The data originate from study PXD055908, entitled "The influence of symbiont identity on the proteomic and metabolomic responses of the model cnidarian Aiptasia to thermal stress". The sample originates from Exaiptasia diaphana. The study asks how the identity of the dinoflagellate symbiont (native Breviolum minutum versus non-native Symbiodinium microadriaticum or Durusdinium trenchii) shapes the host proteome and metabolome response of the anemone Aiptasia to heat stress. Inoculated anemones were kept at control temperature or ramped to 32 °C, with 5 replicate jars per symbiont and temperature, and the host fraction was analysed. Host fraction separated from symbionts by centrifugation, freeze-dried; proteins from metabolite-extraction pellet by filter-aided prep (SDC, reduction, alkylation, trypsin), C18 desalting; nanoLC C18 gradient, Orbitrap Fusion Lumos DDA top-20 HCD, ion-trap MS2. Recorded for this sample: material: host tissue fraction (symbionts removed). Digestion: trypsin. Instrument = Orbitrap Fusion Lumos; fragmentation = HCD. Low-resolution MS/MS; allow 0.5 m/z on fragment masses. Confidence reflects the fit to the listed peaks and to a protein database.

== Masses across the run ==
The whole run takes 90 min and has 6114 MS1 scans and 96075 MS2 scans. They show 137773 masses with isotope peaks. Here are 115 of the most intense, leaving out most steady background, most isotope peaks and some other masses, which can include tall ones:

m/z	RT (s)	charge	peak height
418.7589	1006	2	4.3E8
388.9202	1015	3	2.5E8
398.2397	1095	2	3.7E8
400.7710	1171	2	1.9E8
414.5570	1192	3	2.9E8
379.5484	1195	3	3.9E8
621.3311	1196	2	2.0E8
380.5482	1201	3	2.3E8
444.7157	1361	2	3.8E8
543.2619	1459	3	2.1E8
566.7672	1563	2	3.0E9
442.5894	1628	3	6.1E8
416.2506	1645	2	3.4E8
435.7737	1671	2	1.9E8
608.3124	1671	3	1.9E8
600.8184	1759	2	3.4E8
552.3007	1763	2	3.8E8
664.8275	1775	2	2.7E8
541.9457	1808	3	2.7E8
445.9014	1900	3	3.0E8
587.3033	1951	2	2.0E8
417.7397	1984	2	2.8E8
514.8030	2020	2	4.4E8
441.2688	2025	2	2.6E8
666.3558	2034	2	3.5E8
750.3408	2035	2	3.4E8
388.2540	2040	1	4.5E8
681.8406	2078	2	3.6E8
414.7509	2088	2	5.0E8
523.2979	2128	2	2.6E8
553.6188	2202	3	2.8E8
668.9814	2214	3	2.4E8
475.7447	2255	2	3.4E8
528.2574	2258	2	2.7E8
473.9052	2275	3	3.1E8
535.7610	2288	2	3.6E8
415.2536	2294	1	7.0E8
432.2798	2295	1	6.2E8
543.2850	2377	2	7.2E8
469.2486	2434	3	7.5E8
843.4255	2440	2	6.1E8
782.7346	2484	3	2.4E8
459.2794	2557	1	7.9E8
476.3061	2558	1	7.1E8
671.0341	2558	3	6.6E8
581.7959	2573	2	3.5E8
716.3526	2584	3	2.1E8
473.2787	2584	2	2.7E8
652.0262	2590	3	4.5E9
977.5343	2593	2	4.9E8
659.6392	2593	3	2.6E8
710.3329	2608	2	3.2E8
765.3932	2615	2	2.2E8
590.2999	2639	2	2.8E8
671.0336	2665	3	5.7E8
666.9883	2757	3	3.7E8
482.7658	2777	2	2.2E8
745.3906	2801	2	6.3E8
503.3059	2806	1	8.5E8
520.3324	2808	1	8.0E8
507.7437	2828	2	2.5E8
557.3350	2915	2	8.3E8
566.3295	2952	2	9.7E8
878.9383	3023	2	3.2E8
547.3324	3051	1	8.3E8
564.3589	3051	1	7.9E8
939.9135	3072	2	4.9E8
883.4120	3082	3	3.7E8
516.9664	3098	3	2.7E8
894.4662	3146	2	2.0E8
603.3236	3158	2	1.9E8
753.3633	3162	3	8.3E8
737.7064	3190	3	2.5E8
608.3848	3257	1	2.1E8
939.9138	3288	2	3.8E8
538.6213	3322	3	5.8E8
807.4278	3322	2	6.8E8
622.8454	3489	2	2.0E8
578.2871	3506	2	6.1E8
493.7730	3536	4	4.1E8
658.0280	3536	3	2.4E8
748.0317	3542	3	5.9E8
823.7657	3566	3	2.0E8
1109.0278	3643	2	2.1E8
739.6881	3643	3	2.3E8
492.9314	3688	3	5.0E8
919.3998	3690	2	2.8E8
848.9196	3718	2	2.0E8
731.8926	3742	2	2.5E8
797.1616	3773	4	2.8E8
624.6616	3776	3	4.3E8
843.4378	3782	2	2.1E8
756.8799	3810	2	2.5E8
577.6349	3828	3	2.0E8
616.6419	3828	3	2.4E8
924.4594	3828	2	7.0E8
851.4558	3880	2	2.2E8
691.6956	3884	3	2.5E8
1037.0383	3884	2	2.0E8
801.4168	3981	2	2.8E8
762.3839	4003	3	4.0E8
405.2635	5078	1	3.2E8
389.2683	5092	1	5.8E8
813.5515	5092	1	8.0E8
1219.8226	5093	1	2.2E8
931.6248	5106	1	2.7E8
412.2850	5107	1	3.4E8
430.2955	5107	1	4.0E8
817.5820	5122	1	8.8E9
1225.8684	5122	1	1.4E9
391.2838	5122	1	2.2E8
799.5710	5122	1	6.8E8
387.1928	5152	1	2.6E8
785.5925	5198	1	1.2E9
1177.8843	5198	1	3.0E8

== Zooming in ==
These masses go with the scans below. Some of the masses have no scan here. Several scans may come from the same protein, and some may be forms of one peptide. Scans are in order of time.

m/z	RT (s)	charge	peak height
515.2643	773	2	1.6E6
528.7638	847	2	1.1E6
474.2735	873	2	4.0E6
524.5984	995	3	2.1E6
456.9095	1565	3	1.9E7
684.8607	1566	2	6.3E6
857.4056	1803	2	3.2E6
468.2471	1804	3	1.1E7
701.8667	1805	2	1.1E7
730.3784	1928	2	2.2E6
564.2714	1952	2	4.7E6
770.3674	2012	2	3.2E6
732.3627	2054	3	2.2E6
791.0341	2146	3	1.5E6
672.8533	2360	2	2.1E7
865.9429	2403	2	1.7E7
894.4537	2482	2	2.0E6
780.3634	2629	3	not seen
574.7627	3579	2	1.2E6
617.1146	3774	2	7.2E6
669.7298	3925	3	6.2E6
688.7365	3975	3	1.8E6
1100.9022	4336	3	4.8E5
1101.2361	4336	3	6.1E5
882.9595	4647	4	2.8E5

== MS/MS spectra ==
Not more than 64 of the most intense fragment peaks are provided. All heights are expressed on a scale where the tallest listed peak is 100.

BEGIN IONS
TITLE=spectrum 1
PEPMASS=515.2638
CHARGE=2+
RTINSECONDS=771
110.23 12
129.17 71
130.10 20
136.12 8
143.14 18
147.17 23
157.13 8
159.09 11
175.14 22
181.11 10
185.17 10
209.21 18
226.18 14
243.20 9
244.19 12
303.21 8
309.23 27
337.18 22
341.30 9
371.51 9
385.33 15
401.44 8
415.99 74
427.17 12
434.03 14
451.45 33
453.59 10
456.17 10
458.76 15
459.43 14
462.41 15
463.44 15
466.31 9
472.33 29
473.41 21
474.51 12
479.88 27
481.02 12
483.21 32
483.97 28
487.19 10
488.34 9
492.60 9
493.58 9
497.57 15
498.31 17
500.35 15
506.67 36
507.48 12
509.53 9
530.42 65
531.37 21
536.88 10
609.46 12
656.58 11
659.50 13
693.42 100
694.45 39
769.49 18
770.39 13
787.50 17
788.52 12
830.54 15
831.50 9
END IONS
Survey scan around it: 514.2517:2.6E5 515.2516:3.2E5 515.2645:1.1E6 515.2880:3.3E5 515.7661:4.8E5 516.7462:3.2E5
Candidate sequences:
- GAAHYGGLQR, probability 99%
Source protein: Tight junction protein ZO-1-like (A0A913X555)
Assignments: 110.23 = immonium H, 129.17 = b2, 136.12 = immonium Y, 157.13 = y1-H2O, 175.14 = y1, 303.21 = y2, 309.23 = a4, 337.18 = b4, 415.99 = y7^2, 451.45 = y8^2, 500.35 = b5, 506.67 = p-H2O^2, 530.42 = y5, 531.37 = y5+i, 693.42 = y6, 694.45 = y6+i, 830.54 = y7, 831.50 = y7+i

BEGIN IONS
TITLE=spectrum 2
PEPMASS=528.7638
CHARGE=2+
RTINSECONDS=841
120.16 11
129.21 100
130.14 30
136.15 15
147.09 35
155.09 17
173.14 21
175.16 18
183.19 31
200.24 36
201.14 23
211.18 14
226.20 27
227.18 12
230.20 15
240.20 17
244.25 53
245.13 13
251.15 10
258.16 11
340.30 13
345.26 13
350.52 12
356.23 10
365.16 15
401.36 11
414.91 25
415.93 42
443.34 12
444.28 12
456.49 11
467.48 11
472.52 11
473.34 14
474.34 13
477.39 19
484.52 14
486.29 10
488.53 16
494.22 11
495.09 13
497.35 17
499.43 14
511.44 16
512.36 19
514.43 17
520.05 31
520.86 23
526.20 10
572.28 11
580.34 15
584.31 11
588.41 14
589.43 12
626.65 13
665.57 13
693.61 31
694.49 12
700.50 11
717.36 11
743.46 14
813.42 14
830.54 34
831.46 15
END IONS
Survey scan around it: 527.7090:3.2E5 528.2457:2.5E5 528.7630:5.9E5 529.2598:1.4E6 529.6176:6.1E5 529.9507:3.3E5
Candidate sequences:
- [Gln->pyro-Glu]-QVEEDKTPK, probability 99%
Source protein: Tight junction protein ZO-1-like (A0A913X555)
Assignments: 129.21 = y1-H2O, 147.09 = y1, 183.19 = a2, 211.18 = b2, 226.20 = y2-H2O, 244.25 = y2, 340.30 = b3, 345.26 = y3, 473.34 = y4, 520.05 = p-H2O^2, 584.31 = b5, 588.41 = y5, 717.36 = y6, 813.42 = b7

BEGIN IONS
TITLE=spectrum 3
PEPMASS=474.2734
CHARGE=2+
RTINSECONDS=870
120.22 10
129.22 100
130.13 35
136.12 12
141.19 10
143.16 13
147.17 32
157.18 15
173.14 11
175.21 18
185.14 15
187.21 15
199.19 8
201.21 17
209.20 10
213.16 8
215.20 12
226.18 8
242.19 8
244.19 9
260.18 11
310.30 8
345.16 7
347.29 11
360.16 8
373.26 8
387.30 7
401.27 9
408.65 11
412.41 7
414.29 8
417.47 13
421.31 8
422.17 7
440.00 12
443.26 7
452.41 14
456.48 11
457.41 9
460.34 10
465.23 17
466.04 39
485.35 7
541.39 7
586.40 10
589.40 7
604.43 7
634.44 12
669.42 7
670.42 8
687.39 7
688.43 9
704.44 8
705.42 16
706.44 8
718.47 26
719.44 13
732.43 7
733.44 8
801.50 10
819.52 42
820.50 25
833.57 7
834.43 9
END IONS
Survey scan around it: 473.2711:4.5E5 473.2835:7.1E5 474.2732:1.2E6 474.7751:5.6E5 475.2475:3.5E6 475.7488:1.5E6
Candidate sequences:
- KTEELSLK, probability 95%
Source protein: Tight junction protein ZO-1-like (A0A913X555)
Assignments: 129.22 = y1-H2O, 147.17 = y1, 213.16 = b2-NH3, 242.19 = y2-H2O, 260.18 = y2, 347.29 = y3, 443.26 = y4-NH3, 460.34 = y4, 465.23 = p-H2O^2, 589.40 = y5, 670.42 = b6-H2O, 688.43 = b6, 718.47 = y6, 719.44 = y6+i, 801.50 = b7, 819.52 = y7, 820.50 = y7+i

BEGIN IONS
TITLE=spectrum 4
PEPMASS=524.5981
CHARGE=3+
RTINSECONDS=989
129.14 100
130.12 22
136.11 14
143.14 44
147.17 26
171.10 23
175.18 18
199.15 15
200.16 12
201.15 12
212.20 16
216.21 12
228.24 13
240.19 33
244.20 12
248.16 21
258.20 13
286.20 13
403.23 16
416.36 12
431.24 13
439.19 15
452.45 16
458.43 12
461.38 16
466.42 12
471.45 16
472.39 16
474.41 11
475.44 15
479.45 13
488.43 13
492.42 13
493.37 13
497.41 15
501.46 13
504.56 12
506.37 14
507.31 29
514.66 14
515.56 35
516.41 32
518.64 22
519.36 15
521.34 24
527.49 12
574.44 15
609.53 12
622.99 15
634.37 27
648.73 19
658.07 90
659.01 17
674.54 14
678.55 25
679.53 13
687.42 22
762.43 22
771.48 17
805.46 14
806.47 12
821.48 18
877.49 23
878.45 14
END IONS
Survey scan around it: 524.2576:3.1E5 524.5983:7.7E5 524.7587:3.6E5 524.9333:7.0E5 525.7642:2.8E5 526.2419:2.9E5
Candidate sequences:
- EKPADFIHDRDTK, probability 50%
- something else, probability 50%
Source protein: Tight junction protein ZO-1-like (A0A913X555), if the peptide is right
Assignments: 129.14 = y1-H2O, 147.17 = y1, 240.19 = b2-H2O, 248.16 = y2, 258.20 = b2, 519.36 = y4, 527.49 = b9^2, 609.53 = y10^2, 634.37 = y5, 658.07 = y11^2, 771.48 = y6

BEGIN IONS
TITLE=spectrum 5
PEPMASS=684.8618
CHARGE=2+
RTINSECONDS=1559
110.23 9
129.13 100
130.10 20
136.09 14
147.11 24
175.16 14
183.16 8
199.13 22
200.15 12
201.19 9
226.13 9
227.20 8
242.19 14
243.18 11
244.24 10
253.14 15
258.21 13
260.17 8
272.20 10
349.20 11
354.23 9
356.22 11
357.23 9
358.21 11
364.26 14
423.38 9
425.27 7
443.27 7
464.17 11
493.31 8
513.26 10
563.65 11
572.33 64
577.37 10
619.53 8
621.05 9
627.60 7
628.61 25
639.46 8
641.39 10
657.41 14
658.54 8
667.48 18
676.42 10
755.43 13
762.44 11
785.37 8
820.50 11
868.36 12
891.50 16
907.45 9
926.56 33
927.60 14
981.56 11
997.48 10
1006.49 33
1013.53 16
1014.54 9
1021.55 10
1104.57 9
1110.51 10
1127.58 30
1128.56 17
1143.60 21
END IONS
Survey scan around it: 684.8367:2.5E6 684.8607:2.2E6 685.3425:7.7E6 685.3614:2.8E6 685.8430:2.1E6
Candidate sequences:
- IKNSPGDSFYIK, probability 99%
Source protein: Tight junction protein ZO-1-like (A0A913X555)
Assignments: 129.13 = y1-H2O, 136.09 = immonium Y, 147.11 = y1, 242.19 = b2, 260.17 = y2, 356.22 = b3, 423.38 = y3, 425.27 = b4-H2O, 443.27 = b4, 628.61 = y11^2, 639.46 = y5-H2O, 657.41 = y5, 755.43 = y6-NH3, 926.56 = y8, 927.60 = y8+i, 1013.53 = y9, 1014.54 = y9+i, 1110.51 = y10-NH3, 1127.58 = y10, 1128.56 = y10+i

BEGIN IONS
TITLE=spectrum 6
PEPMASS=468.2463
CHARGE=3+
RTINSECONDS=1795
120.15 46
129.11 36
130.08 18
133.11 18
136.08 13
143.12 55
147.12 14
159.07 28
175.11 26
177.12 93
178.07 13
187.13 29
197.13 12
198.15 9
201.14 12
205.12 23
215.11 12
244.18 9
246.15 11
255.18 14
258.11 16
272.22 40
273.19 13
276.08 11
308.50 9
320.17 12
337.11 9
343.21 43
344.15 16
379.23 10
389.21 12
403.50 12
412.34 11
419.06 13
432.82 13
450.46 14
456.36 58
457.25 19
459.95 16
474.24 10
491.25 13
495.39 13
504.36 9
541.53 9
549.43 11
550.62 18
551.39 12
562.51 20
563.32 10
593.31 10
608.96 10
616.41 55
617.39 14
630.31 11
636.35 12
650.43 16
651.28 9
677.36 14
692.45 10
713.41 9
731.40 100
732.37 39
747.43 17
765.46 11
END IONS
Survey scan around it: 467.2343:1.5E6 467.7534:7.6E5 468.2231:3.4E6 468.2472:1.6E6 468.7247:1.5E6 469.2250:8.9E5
Candidate sequences:
- DAVQALKDAGTSAR, probability 99%
Source protein: Tight junction protein ZO-1-like (A0A913X555)
Assignments: 175.11 = y1, 187.13 = b2, 246.15 = y2, 258.11 = a3, 403.50 = y8^2, 459.95 = y9^2, 491.25 = y5, 495.39 = y10^2, 562.51 = y6, 608.96 = y12^2, 677.36 = y7

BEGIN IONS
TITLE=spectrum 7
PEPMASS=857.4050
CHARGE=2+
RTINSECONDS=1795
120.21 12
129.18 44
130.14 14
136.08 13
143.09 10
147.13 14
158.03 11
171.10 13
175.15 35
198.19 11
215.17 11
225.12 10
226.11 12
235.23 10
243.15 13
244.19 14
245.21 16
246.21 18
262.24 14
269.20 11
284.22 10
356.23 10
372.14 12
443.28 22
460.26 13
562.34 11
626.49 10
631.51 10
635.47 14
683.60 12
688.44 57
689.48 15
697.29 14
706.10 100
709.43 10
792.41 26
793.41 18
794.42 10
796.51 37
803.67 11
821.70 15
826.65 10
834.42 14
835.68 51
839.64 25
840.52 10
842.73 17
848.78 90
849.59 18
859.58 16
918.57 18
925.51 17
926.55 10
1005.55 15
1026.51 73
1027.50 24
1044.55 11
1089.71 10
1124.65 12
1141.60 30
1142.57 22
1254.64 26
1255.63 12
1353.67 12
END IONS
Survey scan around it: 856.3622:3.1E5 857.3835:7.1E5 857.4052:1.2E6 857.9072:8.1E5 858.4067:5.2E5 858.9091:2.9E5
Candidate sequences:
- STDRLDTESFSNVSR, probability 99%
Source protein: Tight junction protein ZO-1-like (A0A913X555)
Assignments: 120.21 = immonium F, 171.10 = b2-H2O, 175.15 = y1, 244.19 = y2-H2O, 245.21 = y2-NH3, 262.24 = y2, 443.28 = b4-NH3, 460.26 = b4, 562.34 = y5, 688.44 = b6, 689.48 = b6+i, 706.10 = y12^2, 709.43 = y6, 796.51 = y7, 848.78 = p-H2O^2, 918.57 = b8, 925.51 = y8, 926.55 = y8+i, 1005.55 = b9, 1026.51 = y9, 1027.50 = y9+i, 1124.65 = a10 or y10-NH3, 1141.60 = y10, 1142.57 = y10+i, 1254.64 = y11, 1255.63 = y11+i, 1353.67 = b12

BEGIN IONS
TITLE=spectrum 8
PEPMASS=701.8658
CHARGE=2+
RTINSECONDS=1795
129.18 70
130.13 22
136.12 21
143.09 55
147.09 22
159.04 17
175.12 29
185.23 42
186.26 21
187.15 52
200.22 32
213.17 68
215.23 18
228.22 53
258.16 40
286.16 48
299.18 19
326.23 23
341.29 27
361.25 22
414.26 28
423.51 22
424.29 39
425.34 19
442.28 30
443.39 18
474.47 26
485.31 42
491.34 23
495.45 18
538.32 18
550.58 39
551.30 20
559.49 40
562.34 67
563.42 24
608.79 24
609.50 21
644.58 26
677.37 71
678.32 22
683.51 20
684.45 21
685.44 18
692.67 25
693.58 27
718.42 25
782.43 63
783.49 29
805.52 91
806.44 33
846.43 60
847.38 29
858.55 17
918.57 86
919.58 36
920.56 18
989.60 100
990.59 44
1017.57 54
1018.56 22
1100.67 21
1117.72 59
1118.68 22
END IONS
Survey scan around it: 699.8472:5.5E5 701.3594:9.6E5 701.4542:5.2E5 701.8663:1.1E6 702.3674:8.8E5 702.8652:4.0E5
Same neutral mass as scan 6, in a different charge state and at about the same time. Recurring here: scan 6's b2, y1, y5, y6, y7 and y10^2.
Candidate sequences:
- DAVQALKDAGTSAR, probability 99%
Source protein: Tight junction protein ZO-1-like (A0A913X555)
Assignments: 175.12 = y1, 187.15 = b2, 228.22 = y2-H2O, 258.16 = a3, 286.16 = b3, 414.26 = b4, 485.31 = b5, 491.34 = y5, 495.45 = y10^2, 559.49 = y11^2, 562.34 = y6, 563.42 = y6+i, 644.58 = y13^2, 677.37 = y7, 678.32 = y7+i, 805.52 = y8, 806.44 = y8+i, 918.57 = y9, 919.58 = y9+i, 989.60 = y10, 990.59 = y10+i, 1100.67 = y11-NH3, 1117.72 = y11, 1118.68 = y11+i

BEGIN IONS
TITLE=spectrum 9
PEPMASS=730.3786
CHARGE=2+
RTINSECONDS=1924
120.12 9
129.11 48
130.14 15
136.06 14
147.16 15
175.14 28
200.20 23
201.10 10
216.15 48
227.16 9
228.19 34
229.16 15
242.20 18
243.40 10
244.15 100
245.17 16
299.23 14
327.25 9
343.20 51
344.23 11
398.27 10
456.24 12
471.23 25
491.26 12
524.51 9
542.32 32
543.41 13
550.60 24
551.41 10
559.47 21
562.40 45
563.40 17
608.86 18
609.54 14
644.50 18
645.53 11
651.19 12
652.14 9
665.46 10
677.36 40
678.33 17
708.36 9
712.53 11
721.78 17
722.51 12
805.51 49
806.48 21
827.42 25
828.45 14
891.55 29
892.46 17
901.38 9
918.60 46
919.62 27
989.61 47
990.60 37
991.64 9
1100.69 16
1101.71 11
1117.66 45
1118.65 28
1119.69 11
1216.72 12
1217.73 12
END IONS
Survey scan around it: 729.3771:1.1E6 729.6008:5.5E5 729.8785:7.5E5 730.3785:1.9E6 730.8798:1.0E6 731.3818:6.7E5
Against scan 6, the neutral mass is about 57.03 Da heavier. Recurring here: scan 6's y1, y5, y6, y7 and y12^2. Moved by the same mass: scan 6's b2 to 244.15.
Candidate sequences:
- [Carbamidomethyl]-DAVQALKDAGTSAR, probability 80%
- D[Carbamidomethyl]AVQALKDAGTSAR, probability 10%
The doubt is over which residue is modified.
Source protein: Tight junction protein ZO-1-like (A0A913X555)
Assignments, taking the likeliest candidate: 175.14 = y1, 216.15 = a2, 228.19 = y2-H2O, 244.15 = b2, 343.20 = b3, 471.23 = b4, 491.26 = y5, 542.32 = b5, 543.41 = b5+i, 559.47 = y11^2, 562.40 = y6, 563.40 = y6+i, 608.86 = y12^2, 644.50 = y13^2, 677.36 = y7, 678.33 = y7+i, 805.51 = y8, 806.48 = y8+i, 918.60 = y9, 919.62 = y9+i, 989.61 = y10, 990.60 = y10+i, 1117.66 = y11, 1118.65 = y11+i, 1216.72 = y12

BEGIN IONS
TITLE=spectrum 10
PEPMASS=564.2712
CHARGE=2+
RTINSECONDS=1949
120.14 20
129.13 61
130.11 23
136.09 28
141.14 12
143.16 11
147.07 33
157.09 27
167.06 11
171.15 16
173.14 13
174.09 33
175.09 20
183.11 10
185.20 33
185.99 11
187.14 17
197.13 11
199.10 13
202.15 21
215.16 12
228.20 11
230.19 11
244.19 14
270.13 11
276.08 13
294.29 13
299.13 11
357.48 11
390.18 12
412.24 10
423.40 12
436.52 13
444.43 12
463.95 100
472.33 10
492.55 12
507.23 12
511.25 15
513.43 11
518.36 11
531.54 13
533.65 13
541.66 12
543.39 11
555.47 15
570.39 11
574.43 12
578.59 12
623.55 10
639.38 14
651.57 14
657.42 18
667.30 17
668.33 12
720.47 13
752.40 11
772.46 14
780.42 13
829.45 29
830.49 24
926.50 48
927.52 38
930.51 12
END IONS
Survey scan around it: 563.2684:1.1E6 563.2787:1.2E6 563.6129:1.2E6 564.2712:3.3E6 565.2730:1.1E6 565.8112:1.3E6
Against scan 5, the neutral mass is about 241.18 Da lighter. The peaks in common include that scan's y1, y3, y5 and y8. Moved by the same mass: that scan's b4 to 202.15 (b2 here), y9 to 772.46 (y6 here).
Candidate sequences:
- NSPGDSFYIK, probability 99%
Source protein: Tight junction protein ZO-1-like (A0A913X555)
Assignments: 120.14 = immonium F, 129.13 = y1-H2O, 136.09 = immonium Y, 147.07 = y1, 174.09 = a2, 185.20 = b2-NH3, 202.15 = b2, 299.13 = b3, 423.40 = y3, 463.95 = y8^2, 555.47 = p-H2O^2, 570.39 = y4, 639.38 = y5-H2O, 657.42 = y5, 772.46 = y6, 829.45 = y7, 926.50 = y8

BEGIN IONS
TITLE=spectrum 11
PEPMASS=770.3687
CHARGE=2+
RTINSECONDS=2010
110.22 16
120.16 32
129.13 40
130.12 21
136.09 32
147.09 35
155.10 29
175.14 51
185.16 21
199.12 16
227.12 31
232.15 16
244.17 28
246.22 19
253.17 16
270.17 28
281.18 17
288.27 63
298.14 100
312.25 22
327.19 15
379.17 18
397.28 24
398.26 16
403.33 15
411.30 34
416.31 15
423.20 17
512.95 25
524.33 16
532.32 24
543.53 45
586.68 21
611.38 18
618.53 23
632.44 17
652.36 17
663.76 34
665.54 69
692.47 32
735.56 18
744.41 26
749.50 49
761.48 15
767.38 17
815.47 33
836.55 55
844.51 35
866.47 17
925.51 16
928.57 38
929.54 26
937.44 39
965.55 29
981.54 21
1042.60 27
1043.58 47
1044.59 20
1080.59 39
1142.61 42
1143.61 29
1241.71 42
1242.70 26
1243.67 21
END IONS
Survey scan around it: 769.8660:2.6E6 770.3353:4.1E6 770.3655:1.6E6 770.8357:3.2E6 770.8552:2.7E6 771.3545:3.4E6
Candidate sequences:
- HC[Carbamidomethyl]VVDIAPDEVER selected as M+1, probability 99%
Source protein: Tight junction protein ZO-1-like (A0A913X555)
Assignments: 175.14 = y1, 270.17 = a2, 281.18 = b2-NH3, 298.14 = b2, 379.17 = b3-H2O, 397.28 = b3, 403.33 = y3, 532.32 = y4, 611.38 = b5, 618.53 = b11^2, 744.41 = y6, 815.47 = y7, 928.57 = y8, 929.54 = y8+i, 1043.58 = y9, 1044.59 = y9+i, 1142.61 = y10, 1143.61 = y10+i, 1241.71 = y11, 1242.70 = y11+i

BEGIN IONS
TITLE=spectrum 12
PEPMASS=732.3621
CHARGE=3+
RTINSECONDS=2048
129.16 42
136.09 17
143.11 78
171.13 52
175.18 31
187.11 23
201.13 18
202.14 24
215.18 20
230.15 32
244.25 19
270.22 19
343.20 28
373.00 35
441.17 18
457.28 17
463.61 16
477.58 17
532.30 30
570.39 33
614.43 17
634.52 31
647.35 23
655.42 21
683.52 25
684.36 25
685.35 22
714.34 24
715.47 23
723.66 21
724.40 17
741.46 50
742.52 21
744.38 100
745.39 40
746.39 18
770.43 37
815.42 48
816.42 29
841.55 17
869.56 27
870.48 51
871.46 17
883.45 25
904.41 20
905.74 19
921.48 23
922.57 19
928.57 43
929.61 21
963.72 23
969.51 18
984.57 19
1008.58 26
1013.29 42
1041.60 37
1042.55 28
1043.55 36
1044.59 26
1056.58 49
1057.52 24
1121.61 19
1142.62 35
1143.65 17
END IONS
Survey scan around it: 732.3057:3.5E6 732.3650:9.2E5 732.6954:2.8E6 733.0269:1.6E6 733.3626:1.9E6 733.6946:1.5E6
Candidate sequences:
- AVVDSGKHC[Carbamidomethyl]VVDIAPDEVER, probability 99%
Source protein: Tight junction protein ZO-1-like (A0A913X555)
Assignments: 143.11 = a2, 171.13 = b2, 175.18 = y1, 202.14 = y3^2, 270.22 = b3, 373.00 = y6^2, 532.30 = y4, 634.52 = b12^2, 647.35 = y5, 744.38 = y6, 745.39 = y6+i, 815.42 = y7, 816.42 = y7+i, 928.57 = y8, 929.61 = y8+i, 963.72 = y17^2, 1013.29 = y18^2, 1043.55 = y9, 1044.59 = y9+i, 1142.62 = y10, 1143.65 = y10+i

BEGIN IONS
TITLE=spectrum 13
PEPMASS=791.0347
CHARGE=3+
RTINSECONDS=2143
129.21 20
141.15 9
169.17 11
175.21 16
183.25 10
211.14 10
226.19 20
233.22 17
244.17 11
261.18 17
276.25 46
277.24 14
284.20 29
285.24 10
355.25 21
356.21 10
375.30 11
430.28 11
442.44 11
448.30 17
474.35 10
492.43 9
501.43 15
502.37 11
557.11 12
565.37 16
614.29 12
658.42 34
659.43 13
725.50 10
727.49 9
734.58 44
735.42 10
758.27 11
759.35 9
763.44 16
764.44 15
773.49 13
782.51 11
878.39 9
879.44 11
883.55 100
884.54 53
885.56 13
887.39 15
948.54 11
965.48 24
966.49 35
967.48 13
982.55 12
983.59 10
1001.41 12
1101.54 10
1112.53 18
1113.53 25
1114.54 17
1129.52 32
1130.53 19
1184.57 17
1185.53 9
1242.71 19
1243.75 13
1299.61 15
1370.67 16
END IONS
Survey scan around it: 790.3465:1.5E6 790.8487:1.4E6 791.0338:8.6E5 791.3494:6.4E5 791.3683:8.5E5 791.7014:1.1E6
Candidate sequences:
- DGGRDQEENQPYVPQPADVTR, probability 99%
Source protein: Tight junction protein ZO-1-like (A0A913X555)
Assignments: 175.21 = y1, 276.25 = y2, 375.30 = y3, 442.44 = y8^2, 501.43 = b9^2, 565.37 = b10^2, 658.42 = y6, 659.43 = y6+i, 758.27 = b7, 883.55 = y8, 884.54 = y8+i, 887.39 = b8, 982.55 = y9, 1001.41 = b9, 1112.53 = b10-NH3, 1129.52 = b10, 1130.53 = b10+i, 1242.71 = y11, 1243.75 = y11+i, 1370.67 = y12

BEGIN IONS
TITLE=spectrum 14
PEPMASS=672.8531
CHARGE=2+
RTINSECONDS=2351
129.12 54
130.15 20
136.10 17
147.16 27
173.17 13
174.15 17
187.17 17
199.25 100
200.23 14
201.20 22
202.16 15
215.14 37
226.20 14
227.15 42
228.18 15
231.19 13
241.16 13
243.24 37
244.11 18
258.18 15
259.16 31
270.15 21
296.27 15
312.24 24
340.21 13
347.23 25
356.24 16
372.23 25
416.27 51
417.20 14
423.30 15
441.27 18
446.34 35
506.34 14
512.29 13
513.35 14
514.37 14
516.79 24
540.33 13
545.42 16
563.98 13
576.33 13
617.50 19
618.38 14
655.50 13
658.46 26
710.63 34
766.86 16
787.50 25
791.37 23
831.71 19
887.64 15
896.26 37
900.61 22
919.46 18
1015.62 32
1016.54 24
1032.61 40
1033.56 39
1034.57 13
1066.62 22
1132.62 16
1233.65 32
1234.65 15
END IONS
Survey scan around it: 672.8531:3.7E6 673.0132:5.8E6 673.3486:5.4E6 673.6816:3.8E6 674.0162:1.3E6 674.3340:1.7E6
Candidate sequences:
- NSQDLELVVAEK, probability 99%
Source protein: Tight junction protein ZO-1-like (A0A913X555)
Assignments: 129.12 = y1-H2O, 147.16 = y1, 174.15 = a2, 202.16 = b2, 258.18 = y2-H2O, 259.16 = y2-NH3, 312.24 = b3-H2O, 347.23 = y3, 446.34 = y4, 540.33 = b5-H2O, 545.42 = y5, 658.46 = y6, 787.50 = y7, 900.61 = y8, 1015.62 = y9, 1016.54 = y9+i

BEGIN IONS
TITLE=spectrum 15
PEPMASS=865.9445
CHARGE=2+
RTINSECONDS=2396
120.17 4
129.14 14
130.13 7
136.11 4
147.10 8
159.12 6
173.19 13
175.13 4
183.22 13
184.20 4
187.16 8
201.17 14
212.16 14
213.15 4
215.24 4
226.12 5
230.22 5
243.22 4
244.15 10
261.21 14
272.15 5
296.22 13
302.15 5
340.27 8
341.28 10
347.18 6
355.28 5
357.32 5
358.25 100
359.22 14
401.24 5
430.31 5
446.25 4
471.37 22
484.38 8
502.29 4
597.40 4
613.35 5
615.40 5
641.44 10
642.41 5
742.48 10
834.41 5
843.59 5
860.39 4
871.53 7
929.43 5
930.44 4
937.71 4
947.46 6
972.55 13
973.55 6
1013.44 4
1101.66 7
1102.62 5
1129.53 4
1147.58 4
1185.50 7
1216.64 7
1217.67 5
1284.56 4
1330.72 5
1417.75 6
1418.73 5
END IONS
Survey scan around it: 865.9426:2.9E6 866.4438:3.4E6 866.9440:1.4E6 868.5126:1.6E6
Candidate sequences:
- VTLSNDETETGIIPNK, probability 99%
Source protein: Tight junction protein ZO-1-like (A0A913X555)
Assignments: 129.14 = y1-H2O, 147.10 = y1, 173.19 = a2, 183.22 = b2-H2O, 201.17 = b2, 243.22 = y2-H2O, 244.15 = y2-NH3, 261.21 = y2, 296.22 = b3-H2O, 340.27 = y3-H2O, 341.28 = y3-NH3, 358.25 = y3, 359.22 = y3+i, 401.24 = b4, 471.37 = y4, 613.35 = b6-NH3, 641.44 = y6, 642.41 = y6+i, 742.48 = y7, 860.39 = b8, 871.53 = y8, 972.55 = y9, 973.55 = y9+i, 1101.66 = y10, 1102.62 = y10+i, 1129.53 = b11-H2O, 1147.58 = b11, 1216.64 = y11, 1217.67 = y11+i, 1330.72 = y12, 1417.75 = y13, 1418.73 = y13+i

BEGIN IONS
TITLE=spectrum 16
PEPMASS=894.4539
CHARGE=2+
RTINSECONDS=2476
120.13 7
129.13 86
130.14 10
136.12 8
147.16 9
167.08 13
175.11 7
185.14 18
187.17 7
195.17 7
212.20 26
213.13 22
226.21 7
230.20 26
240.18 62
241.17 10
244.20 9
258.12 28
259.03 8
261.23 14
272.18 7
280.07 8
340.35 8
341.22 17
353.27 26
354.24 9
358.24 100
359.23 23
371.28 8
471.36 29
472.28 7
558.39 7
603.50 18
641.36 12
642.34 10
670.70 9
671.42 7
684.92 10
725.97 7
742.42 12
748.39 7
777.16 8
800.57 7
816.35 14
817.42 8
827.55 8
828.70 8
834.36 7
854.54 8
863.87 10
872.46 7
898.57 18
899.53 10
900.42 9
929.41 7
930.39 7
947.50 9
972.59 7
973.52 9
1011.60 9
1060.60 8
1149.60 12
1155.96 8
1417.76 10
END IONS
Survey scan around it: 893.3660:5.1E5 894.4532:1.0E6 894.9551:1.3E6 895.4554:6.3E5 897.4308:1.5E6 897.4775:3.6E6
Compared with scan 15, this peptide measures about 57.02 Da heavier. The peaks in common include that scan's y1, y2, y3, y4, y6, y7, y9 and y13. Shifted by that mass: that scan's b2 to 258.12.
Candidate sequences:
- [Carbamidomethyl]-VTLSNDETETGIIPNK, probability 70%
- something else, probability 30%
Source protein: Tight junction protein ZO-1-like (A0A913X555), if the peptide is right
Assignments: 129.13 = a1, 147.16 = y1, 230.20 = a2, 240.18 = b2-H2O, 244.20 = y2-NH3, 258.12 = b2, 261.23 = y2, 341.22 = y3-NH3, 353.27 = b3-H2O, 354.24 = b3-H2O+i, 358.24 = y3, 359.23 = y3+i, 371.28 = b3, 471.36 = y4, 472.28 = y4+i, 641.36 = y6, 742.42 = y7, 816.35 = b7, 817.42 = b7+i, 854.54 = y8-NH3, 972.59 = y9, 1417.76 = y13

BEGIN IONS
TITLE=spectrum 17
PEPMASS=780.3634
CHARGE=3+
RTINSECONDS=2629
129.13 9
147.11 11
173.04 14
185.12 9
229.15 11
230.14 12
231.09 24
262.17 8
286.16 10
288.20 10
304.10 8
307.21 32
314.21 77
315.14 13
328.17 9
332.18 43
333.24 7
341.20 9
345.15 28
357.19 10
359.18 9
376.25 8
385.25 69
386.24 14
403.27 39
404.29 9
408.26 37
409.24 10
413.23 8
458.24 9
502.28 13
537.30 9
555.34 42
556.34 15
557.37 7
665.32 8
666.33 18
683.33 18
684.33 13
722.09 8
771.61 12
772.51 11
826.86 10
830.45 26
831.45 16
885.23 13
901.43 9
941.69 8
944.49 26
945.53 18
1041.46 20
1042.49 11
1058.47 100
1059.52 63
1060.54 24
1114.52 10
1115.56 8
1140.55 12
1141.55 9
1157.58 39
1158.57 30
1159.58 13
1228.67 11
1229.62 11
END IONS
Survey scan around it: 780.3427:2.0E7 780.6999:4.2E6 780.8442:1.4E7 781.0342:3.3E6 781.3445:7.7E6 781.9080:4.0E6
Candidate sequences:
- DNDIIVQVNDVNVEHC[Carbamidomethyl]YHR, probability 90%
Source protein: Tight junction protein ZO-1-like (A0A913X555)
Assignments: 230.14 = b2, 328.17 = b3-NH3, 345.15 = b3, 458.24 = b4 or y3-NH3, 722.09 = y11^2, 771.61 = y12^2, 885.23 = y14^2, 901.43 = y6, 941.69 = y15^2, 1114.52 = y8, 1115.56 = y8+i

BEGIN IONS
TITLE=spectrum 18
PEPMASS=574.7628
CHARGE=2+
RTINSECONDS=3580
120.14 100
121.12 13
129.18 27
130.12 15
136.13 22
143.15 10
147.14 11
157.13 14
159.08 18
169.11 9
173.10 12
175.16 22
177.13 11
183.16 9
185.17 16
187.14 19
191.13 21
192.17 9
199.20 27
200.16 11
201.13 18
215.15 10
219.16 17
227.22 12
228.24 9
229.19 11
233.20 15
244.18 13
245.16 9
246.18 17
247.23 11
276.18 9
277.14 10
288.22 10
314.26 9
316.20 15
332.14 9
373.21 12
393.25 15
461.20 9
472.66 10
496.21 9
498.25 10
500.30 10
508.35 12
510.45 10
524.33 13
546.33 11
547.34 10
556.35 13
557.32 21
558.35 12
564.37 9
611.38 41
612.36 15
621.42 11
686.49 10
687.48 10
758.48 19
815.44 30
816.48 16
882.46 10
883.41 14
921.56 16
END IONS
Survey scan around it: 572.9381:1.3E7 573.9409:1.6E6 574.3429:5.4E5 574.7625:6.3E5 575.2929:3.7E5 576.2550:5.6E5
Candidate sequences:
- EGFGFSMAFR, probability 98%
Source protein: Tight junction protein ZO-1-like (A0A913X555)
Assignments: 120.14 = immonium F, 157.13 = y1-H2O, 159.08 = a2, 169.11 = b2-H2O, 175.16 = y1, 187.14 = b2, 316.20 = b3-H2O, 373.21 = b4-H2O, 393.25 = y3, 510.45 = y9^2, 524.33 = y4, 611.38 = y5, 612.36 = y5+i, 758.48 = y6, 815.44 = y7, 816.48 = y7+i

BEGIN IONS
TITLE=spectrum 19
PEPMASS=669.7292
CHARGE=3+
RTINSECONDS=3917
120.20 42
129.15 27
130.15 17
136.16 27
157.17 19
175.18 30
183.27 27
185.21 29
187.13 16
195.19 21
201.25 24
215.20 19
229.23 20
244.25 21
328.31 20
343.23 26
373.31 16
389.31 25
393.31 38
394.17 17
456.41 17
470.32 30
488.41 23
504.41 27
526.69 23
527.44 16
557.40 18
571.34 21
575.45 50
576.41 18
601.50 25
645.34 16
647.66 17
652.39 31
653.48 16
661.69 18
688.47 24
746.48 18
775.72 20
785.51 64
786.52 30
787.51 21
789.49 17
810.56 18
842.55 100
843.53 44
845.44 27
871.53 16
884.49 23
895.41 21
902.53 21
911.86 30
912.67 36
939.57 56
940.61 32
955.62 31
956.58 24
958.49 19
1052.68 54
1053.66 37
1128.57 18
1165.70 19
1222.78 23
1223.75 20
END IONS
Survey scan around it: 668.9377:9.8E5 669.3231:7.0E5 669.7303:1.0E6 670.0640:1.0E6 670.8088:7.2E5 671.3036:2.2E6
Candidate sequences:
- SPGFVRPVVLLGPIADITR, probability 99%
Source protein: Tight junction protein ZO-1-like (A0A913X555)
Assignments: 120.20 = immonium F, 157.17 = a2 or y1-H2O, 175.18 = y1, 185.21 = b2, 195.19 = y3^2 or b4^2, 389.31 = y3, 393.31 = y7^2, 470.32 = b9^2 or b5-H2O, 488.41 = b5, 504.41 = y4, 557.40 = y5-H2O, 575.45 = y5, 576.41 = y5+i, 688.47 = y6, 785.51 = y7, 786.52 = y7+i, 842.55 = y8, 843.53 = y8+i, 911.86 = y17^2, 939.57 = b9, 940.61 = b9+i, 955.62 = y9, 956.58 = y9+i, 1052.68 = b10, 1053.66 = b10+i, 1165.70 = b11, 1222.78 = b12, 1223.75 = b12+i

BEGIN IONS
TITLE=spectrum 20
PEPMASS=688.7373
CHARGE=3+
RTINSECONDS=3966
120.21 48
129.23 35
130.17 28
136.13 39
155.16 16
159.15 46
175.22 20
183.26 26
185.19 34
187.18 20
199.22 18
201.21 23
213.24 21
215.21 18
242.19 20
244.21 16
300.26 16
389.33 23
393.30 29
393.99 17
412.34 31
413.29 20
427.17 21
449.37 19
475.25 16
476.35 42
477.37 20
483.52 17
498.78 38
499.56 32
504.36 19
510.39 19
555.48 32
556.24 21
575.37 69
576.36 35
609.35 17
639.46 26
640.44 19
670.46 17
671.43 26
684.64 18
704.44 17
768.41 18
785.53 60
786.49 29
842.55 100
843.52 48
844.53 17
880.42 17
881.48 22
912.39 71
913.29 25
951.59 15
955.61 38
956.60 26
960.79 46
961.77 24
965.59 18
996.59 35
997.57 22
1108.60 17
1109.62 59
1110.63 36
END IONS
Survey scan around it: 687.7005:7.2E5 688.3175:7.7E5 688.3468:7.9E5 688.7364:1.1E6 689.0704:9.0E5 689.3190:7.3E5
Candidate sequences:
- [Carbamidomethyl]-SPGFVRPVVLLGPIADITR, probability 45%
- something else, probability 55%
Source protein: Tight junction protein ZO-1-like (A0A913X555), if the peptide is right
Assignments: 120.21 = immonium F, 175.22 = y1, 242.19 = b2, 389.33 = y3, 393.30 = y7^2, 449.37 = b8^2, 498.78 = b9^2, 504.36 = y4, 555.48 = b10^2, 575.37 = y5, 576.36 = y5+i, 670.46 = y6-H2O, 671.43 = y6-NH3, 785.53 = y7, 786.49 = y7+i, 842.55 = y8, 843.52 = y8+i, 912.39 = y17^2, 951.59 = y18-H2O^2, 955.61 = y9, 956.60 = y9+i, 960.79 = y18^2, 996.59 = b9, 997.57 = b9+i, 1109.62 = b10, 1110.63 = b10+i

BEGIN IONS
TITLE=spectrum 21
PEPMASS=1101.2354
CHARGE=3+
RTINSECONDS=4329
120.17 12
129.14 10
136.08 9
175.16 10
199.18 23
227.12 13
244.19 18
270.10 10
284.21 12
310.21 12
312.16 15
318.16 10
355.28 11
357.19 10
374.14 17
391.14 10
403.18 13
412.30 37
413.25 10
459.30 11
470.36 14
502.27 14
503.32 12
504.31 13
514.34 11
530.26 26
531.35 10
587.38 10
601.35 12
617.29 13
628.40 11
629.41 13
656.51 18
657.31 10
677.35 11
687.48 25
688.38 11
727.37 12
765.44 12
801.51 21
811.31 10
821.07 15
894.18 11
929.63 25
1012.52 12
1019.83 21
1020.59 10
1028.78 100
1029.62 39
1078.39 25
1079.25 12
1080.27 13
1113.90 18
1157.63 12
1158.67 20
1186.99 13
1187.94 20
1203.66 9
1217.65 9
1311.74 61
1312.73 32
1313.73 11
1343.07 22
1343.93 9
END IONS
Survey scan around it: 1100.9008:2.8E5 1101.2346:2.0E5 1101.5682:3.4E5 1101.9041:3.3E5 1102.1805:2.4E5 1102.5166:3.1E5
Candidate sequences:
- LLQDM[Oxidation]PDVFAVPTAFGGTLPDGIKNPLNTSR selected as M+1, probability 98%
Source protein: Tight junction protein ZO-1-like (A0A913X555)
Assignments: 120.17 = immonium F, 175.16 = y1, 199.18 = a2, 244.19 = y2-H2O, 355.28 = b3, 459.30 = y4-H2O, 470.36 = b4, 617.29 = b5, 656.51 = y12^2, 687.48 = y6, 688.38 = y6+i, 801.51 = y7, 894.18 = y17^2, 929.63 = y8, 1028.78 = y20^2, 1078.39 = y21^2, 1113.90 = y22^2, 1186.99 = b23^2 or y23^2, 1311.74 = y12, 1312.73 = y12+i, 1343.07 = y26^2

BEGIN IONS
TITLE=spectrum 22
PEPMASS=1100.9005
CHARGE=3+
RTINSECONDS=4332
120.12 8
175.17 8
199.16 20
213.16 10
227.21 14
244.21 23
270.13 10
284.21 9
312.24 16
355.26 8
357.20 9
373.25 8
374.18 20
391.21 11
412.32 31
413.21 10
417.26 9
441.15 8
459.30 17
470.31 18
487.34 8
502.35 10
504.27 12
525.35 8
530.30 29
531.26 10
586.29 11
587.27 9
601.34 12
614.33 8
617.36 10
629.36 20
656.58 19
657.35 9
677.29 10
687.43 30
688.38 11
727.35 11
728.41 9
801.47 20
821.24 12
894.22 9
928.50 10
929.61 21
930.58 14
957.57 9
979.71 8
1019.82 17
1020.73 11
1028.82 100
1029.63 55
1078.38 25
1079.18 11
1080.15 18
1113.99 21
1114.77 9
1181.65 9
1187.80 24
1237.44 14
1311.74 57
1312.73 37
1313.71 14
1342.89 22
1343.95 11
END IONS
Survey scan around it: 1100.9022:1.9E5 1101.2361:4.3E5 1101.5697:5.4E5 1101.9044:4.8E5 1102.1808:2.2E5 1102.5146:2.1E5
Candidate sequences:
- LLQDM[Oxidation]PDVFAVPTAFGGTLPDGIKNPLNTSR, probability 99%
Source protein: Tight junction protein ZO-1-like (A0A913X555)
Assignments: 120.12 = immonium F, 175.17 = y1, 199.16 = a2, 227.21 = b2, 244.21 = y2-H2O, 355.26 = b3, 459.30 = y4-H2O, 470.31 = b4, 617.36 = b5, 656.58 = y12^2, 687.43 = y6, 688.38 = y6+i, 801.47 = y7, 894.22 = y17^2, 928.50 = b8, 929.61 = y8, 930.58 = y8+i, 1028.82 = y20^2, 1078.38 = y21^2, 1311.74 = y12, 1312.73 = y12+i, 1342.89 = y26^2

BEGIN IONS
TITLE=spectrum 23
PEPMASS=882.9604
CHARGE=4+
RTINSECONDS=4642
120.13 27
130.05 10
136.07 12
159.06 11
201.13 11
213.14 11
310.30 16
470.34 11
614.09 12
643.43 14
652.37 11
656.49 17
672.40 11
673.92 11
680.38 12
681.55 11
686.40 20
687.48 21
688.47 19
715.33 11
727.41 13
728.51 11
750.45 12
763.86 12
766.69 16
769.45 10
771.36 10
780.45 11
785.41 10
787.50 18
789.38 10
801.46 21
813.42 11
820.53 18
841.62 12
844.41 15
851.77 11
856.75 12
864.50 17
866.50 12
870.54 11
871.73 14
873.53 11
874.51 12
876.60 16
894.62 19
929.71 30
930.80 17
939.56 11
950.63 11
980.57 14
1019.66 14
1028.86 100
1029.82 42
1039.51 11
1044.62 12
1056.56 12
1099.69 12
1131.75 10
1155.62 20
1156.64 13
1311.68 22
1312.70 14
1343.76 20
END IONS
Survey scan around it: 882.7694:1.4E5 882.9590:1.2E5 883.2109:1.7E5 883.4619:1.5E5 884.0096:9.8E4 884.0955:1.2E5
Candidate sequences:
- DKLLQDMPDVFAVPTAFGGTLPDGIKNPLNTSR selected as M+1, probability 99%
Source protein: Tight junction protein ZO-1-like (A0A913X555)
Assignments: 120.13 = immonium F, 470.34 = b4, 656.49 = y12^2, 686.40 = y20^3, 687.48 = y6, 785.41 = b14^2, 801.46 = y7, 820.53 = y16^2, 844.41 = b7, 871.73 = b16^2, 929.71 = y18^2 or y8, 1028.86 = y20^2, 1039.51 = b9-NH3, 1056.56 = b9, 1099.69 = y10, 1155.62 = b10, 1156.64 = b10+i, 1311.68 = y12, 1312.70 = y12+i

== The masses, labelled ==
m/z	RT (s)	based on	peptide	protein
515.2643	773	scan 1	GAAHYGGLQR	Tight junction protein ZO-1-like (A0A913X555)
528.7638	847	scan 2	[Gln->pyro-Glu]-QVEEDKTPK	Tight junction protein ZO-1-like (A0A913X555)
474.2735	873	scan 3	KTEELSLK	Tight junction protein ZO-1-like (A0A913X555)
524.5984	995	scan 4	EKPADFIHDRDTK (uncertain)	Tight junction protein ZO-1-like (A0A913X555), if the peptide is right
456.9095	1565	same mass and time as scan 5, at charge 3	IKNSPGDSFYIK	Tight junction protein ZO-1-like (A0A913X555)
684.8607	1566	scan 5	IKNSPGDSFYIK	Tight junction protein ZO-1-like (A0A913X555)
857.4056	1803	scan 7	STDRLDTESFSNVSR	Tight junction protein ZO-1-like (A0A913X555)
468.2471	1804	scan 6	DAVQALKDAGTSAR	Tight junction protein ZO-1-like (A0A913X555)
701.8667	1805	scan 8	DAVQALKDAGTSAR	Tight junction protein ZO-1-like (A0A913X555)
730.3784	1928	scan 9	[Carbamidomethyl]-DAVQALKDAGTSAR (site uncertain)	Tight junction protein ZO-1-like (A0A913X555)
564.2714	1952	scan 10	NSPGDSFYIK	Tight junction protein ZO-1-like (A0A913X555)
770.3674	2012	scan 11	HC[Carbamidomethyl]VVDIAPDEVER selected as M+1	Tight junction protein ZO-1-like (A0A913X555)
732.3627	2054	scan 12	AVVDSGKHC[Carbamidomethyl]VVDIAPDEVER	Tight junction protein ZO-1-like (A0A913X555)
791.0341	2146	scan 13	DGGRDQEENQPYVPQPADVTR	Tight junction protein ZO-1-like (A0A913X555)
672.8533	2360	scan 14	NSQDLELVVAEK	Tight junction protein ZO-1-like (A0A913X555)
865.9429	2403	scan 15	VTLSNDETETGIIPNK	Tight junction protein ZO-1-like (A0A913X555)
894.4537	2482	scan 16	[Carbamidomethyl]-VTLSNDETETGIIPNK (uncertain)	Tight junction protein ZO-1-like (A0A913X555), if the peptide is right
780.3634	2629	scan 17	DNDIIVQVNDVNVEHC[Carbamidomethyl]YHR	Tight junction protein ZO-1-like (A0A913X555)
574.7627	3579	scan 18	EGFGFSMAFR	Tight junction protein ZO-1-like (A0A913X555)
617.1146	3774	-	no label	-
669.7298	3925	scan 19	SPGFVRPVVLLGPIADITR	Tight junction protein ZO-1-like (A0A913X555)
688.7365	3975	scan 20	[Carbamidomethyl]-SPGFVRPVVLLGPIADITR (only a guess)	Tight junction protein ZO-1-like (A0A913X555), if the peptide is right
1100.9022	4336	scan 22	LLQDM[Oxidation]PDVFAVPTAFGGTLPDGIKNPLNTSR	Tight junction protein ZO-1-like (A0A913X555)
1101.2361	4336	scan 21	LLQDM[Oxidation]PDVFAVPTAFGGTLPDGIKNPLNTSR selected as M+1	Tight junction protein ZO-1-like (A0A913X555)
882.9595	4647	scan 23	DKLLQDMPDVFAVPTAFGGTLPDGIKNPLNTSR selected as M+1	Tight junction protein ZO-1-like (A0A913X555)

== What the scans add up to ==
- Scans 1, 2, 3, 5, 6, 7, 8, 9, 10, 11, 12, 13, 14, 15, 17, 18, 19, 21, 22 and 23: 17 peptides of Tight junction protein ZO-1-like (A0A913X555). These scans cover residues 265-297, 348-357, 367-376, 387-394, 402-413, 615-635, 770-781, 821-836, 847-855, 876-890, 904-955 and 965-984 of its 1708 residues. Scans 4, 16 and 20 may belong here too.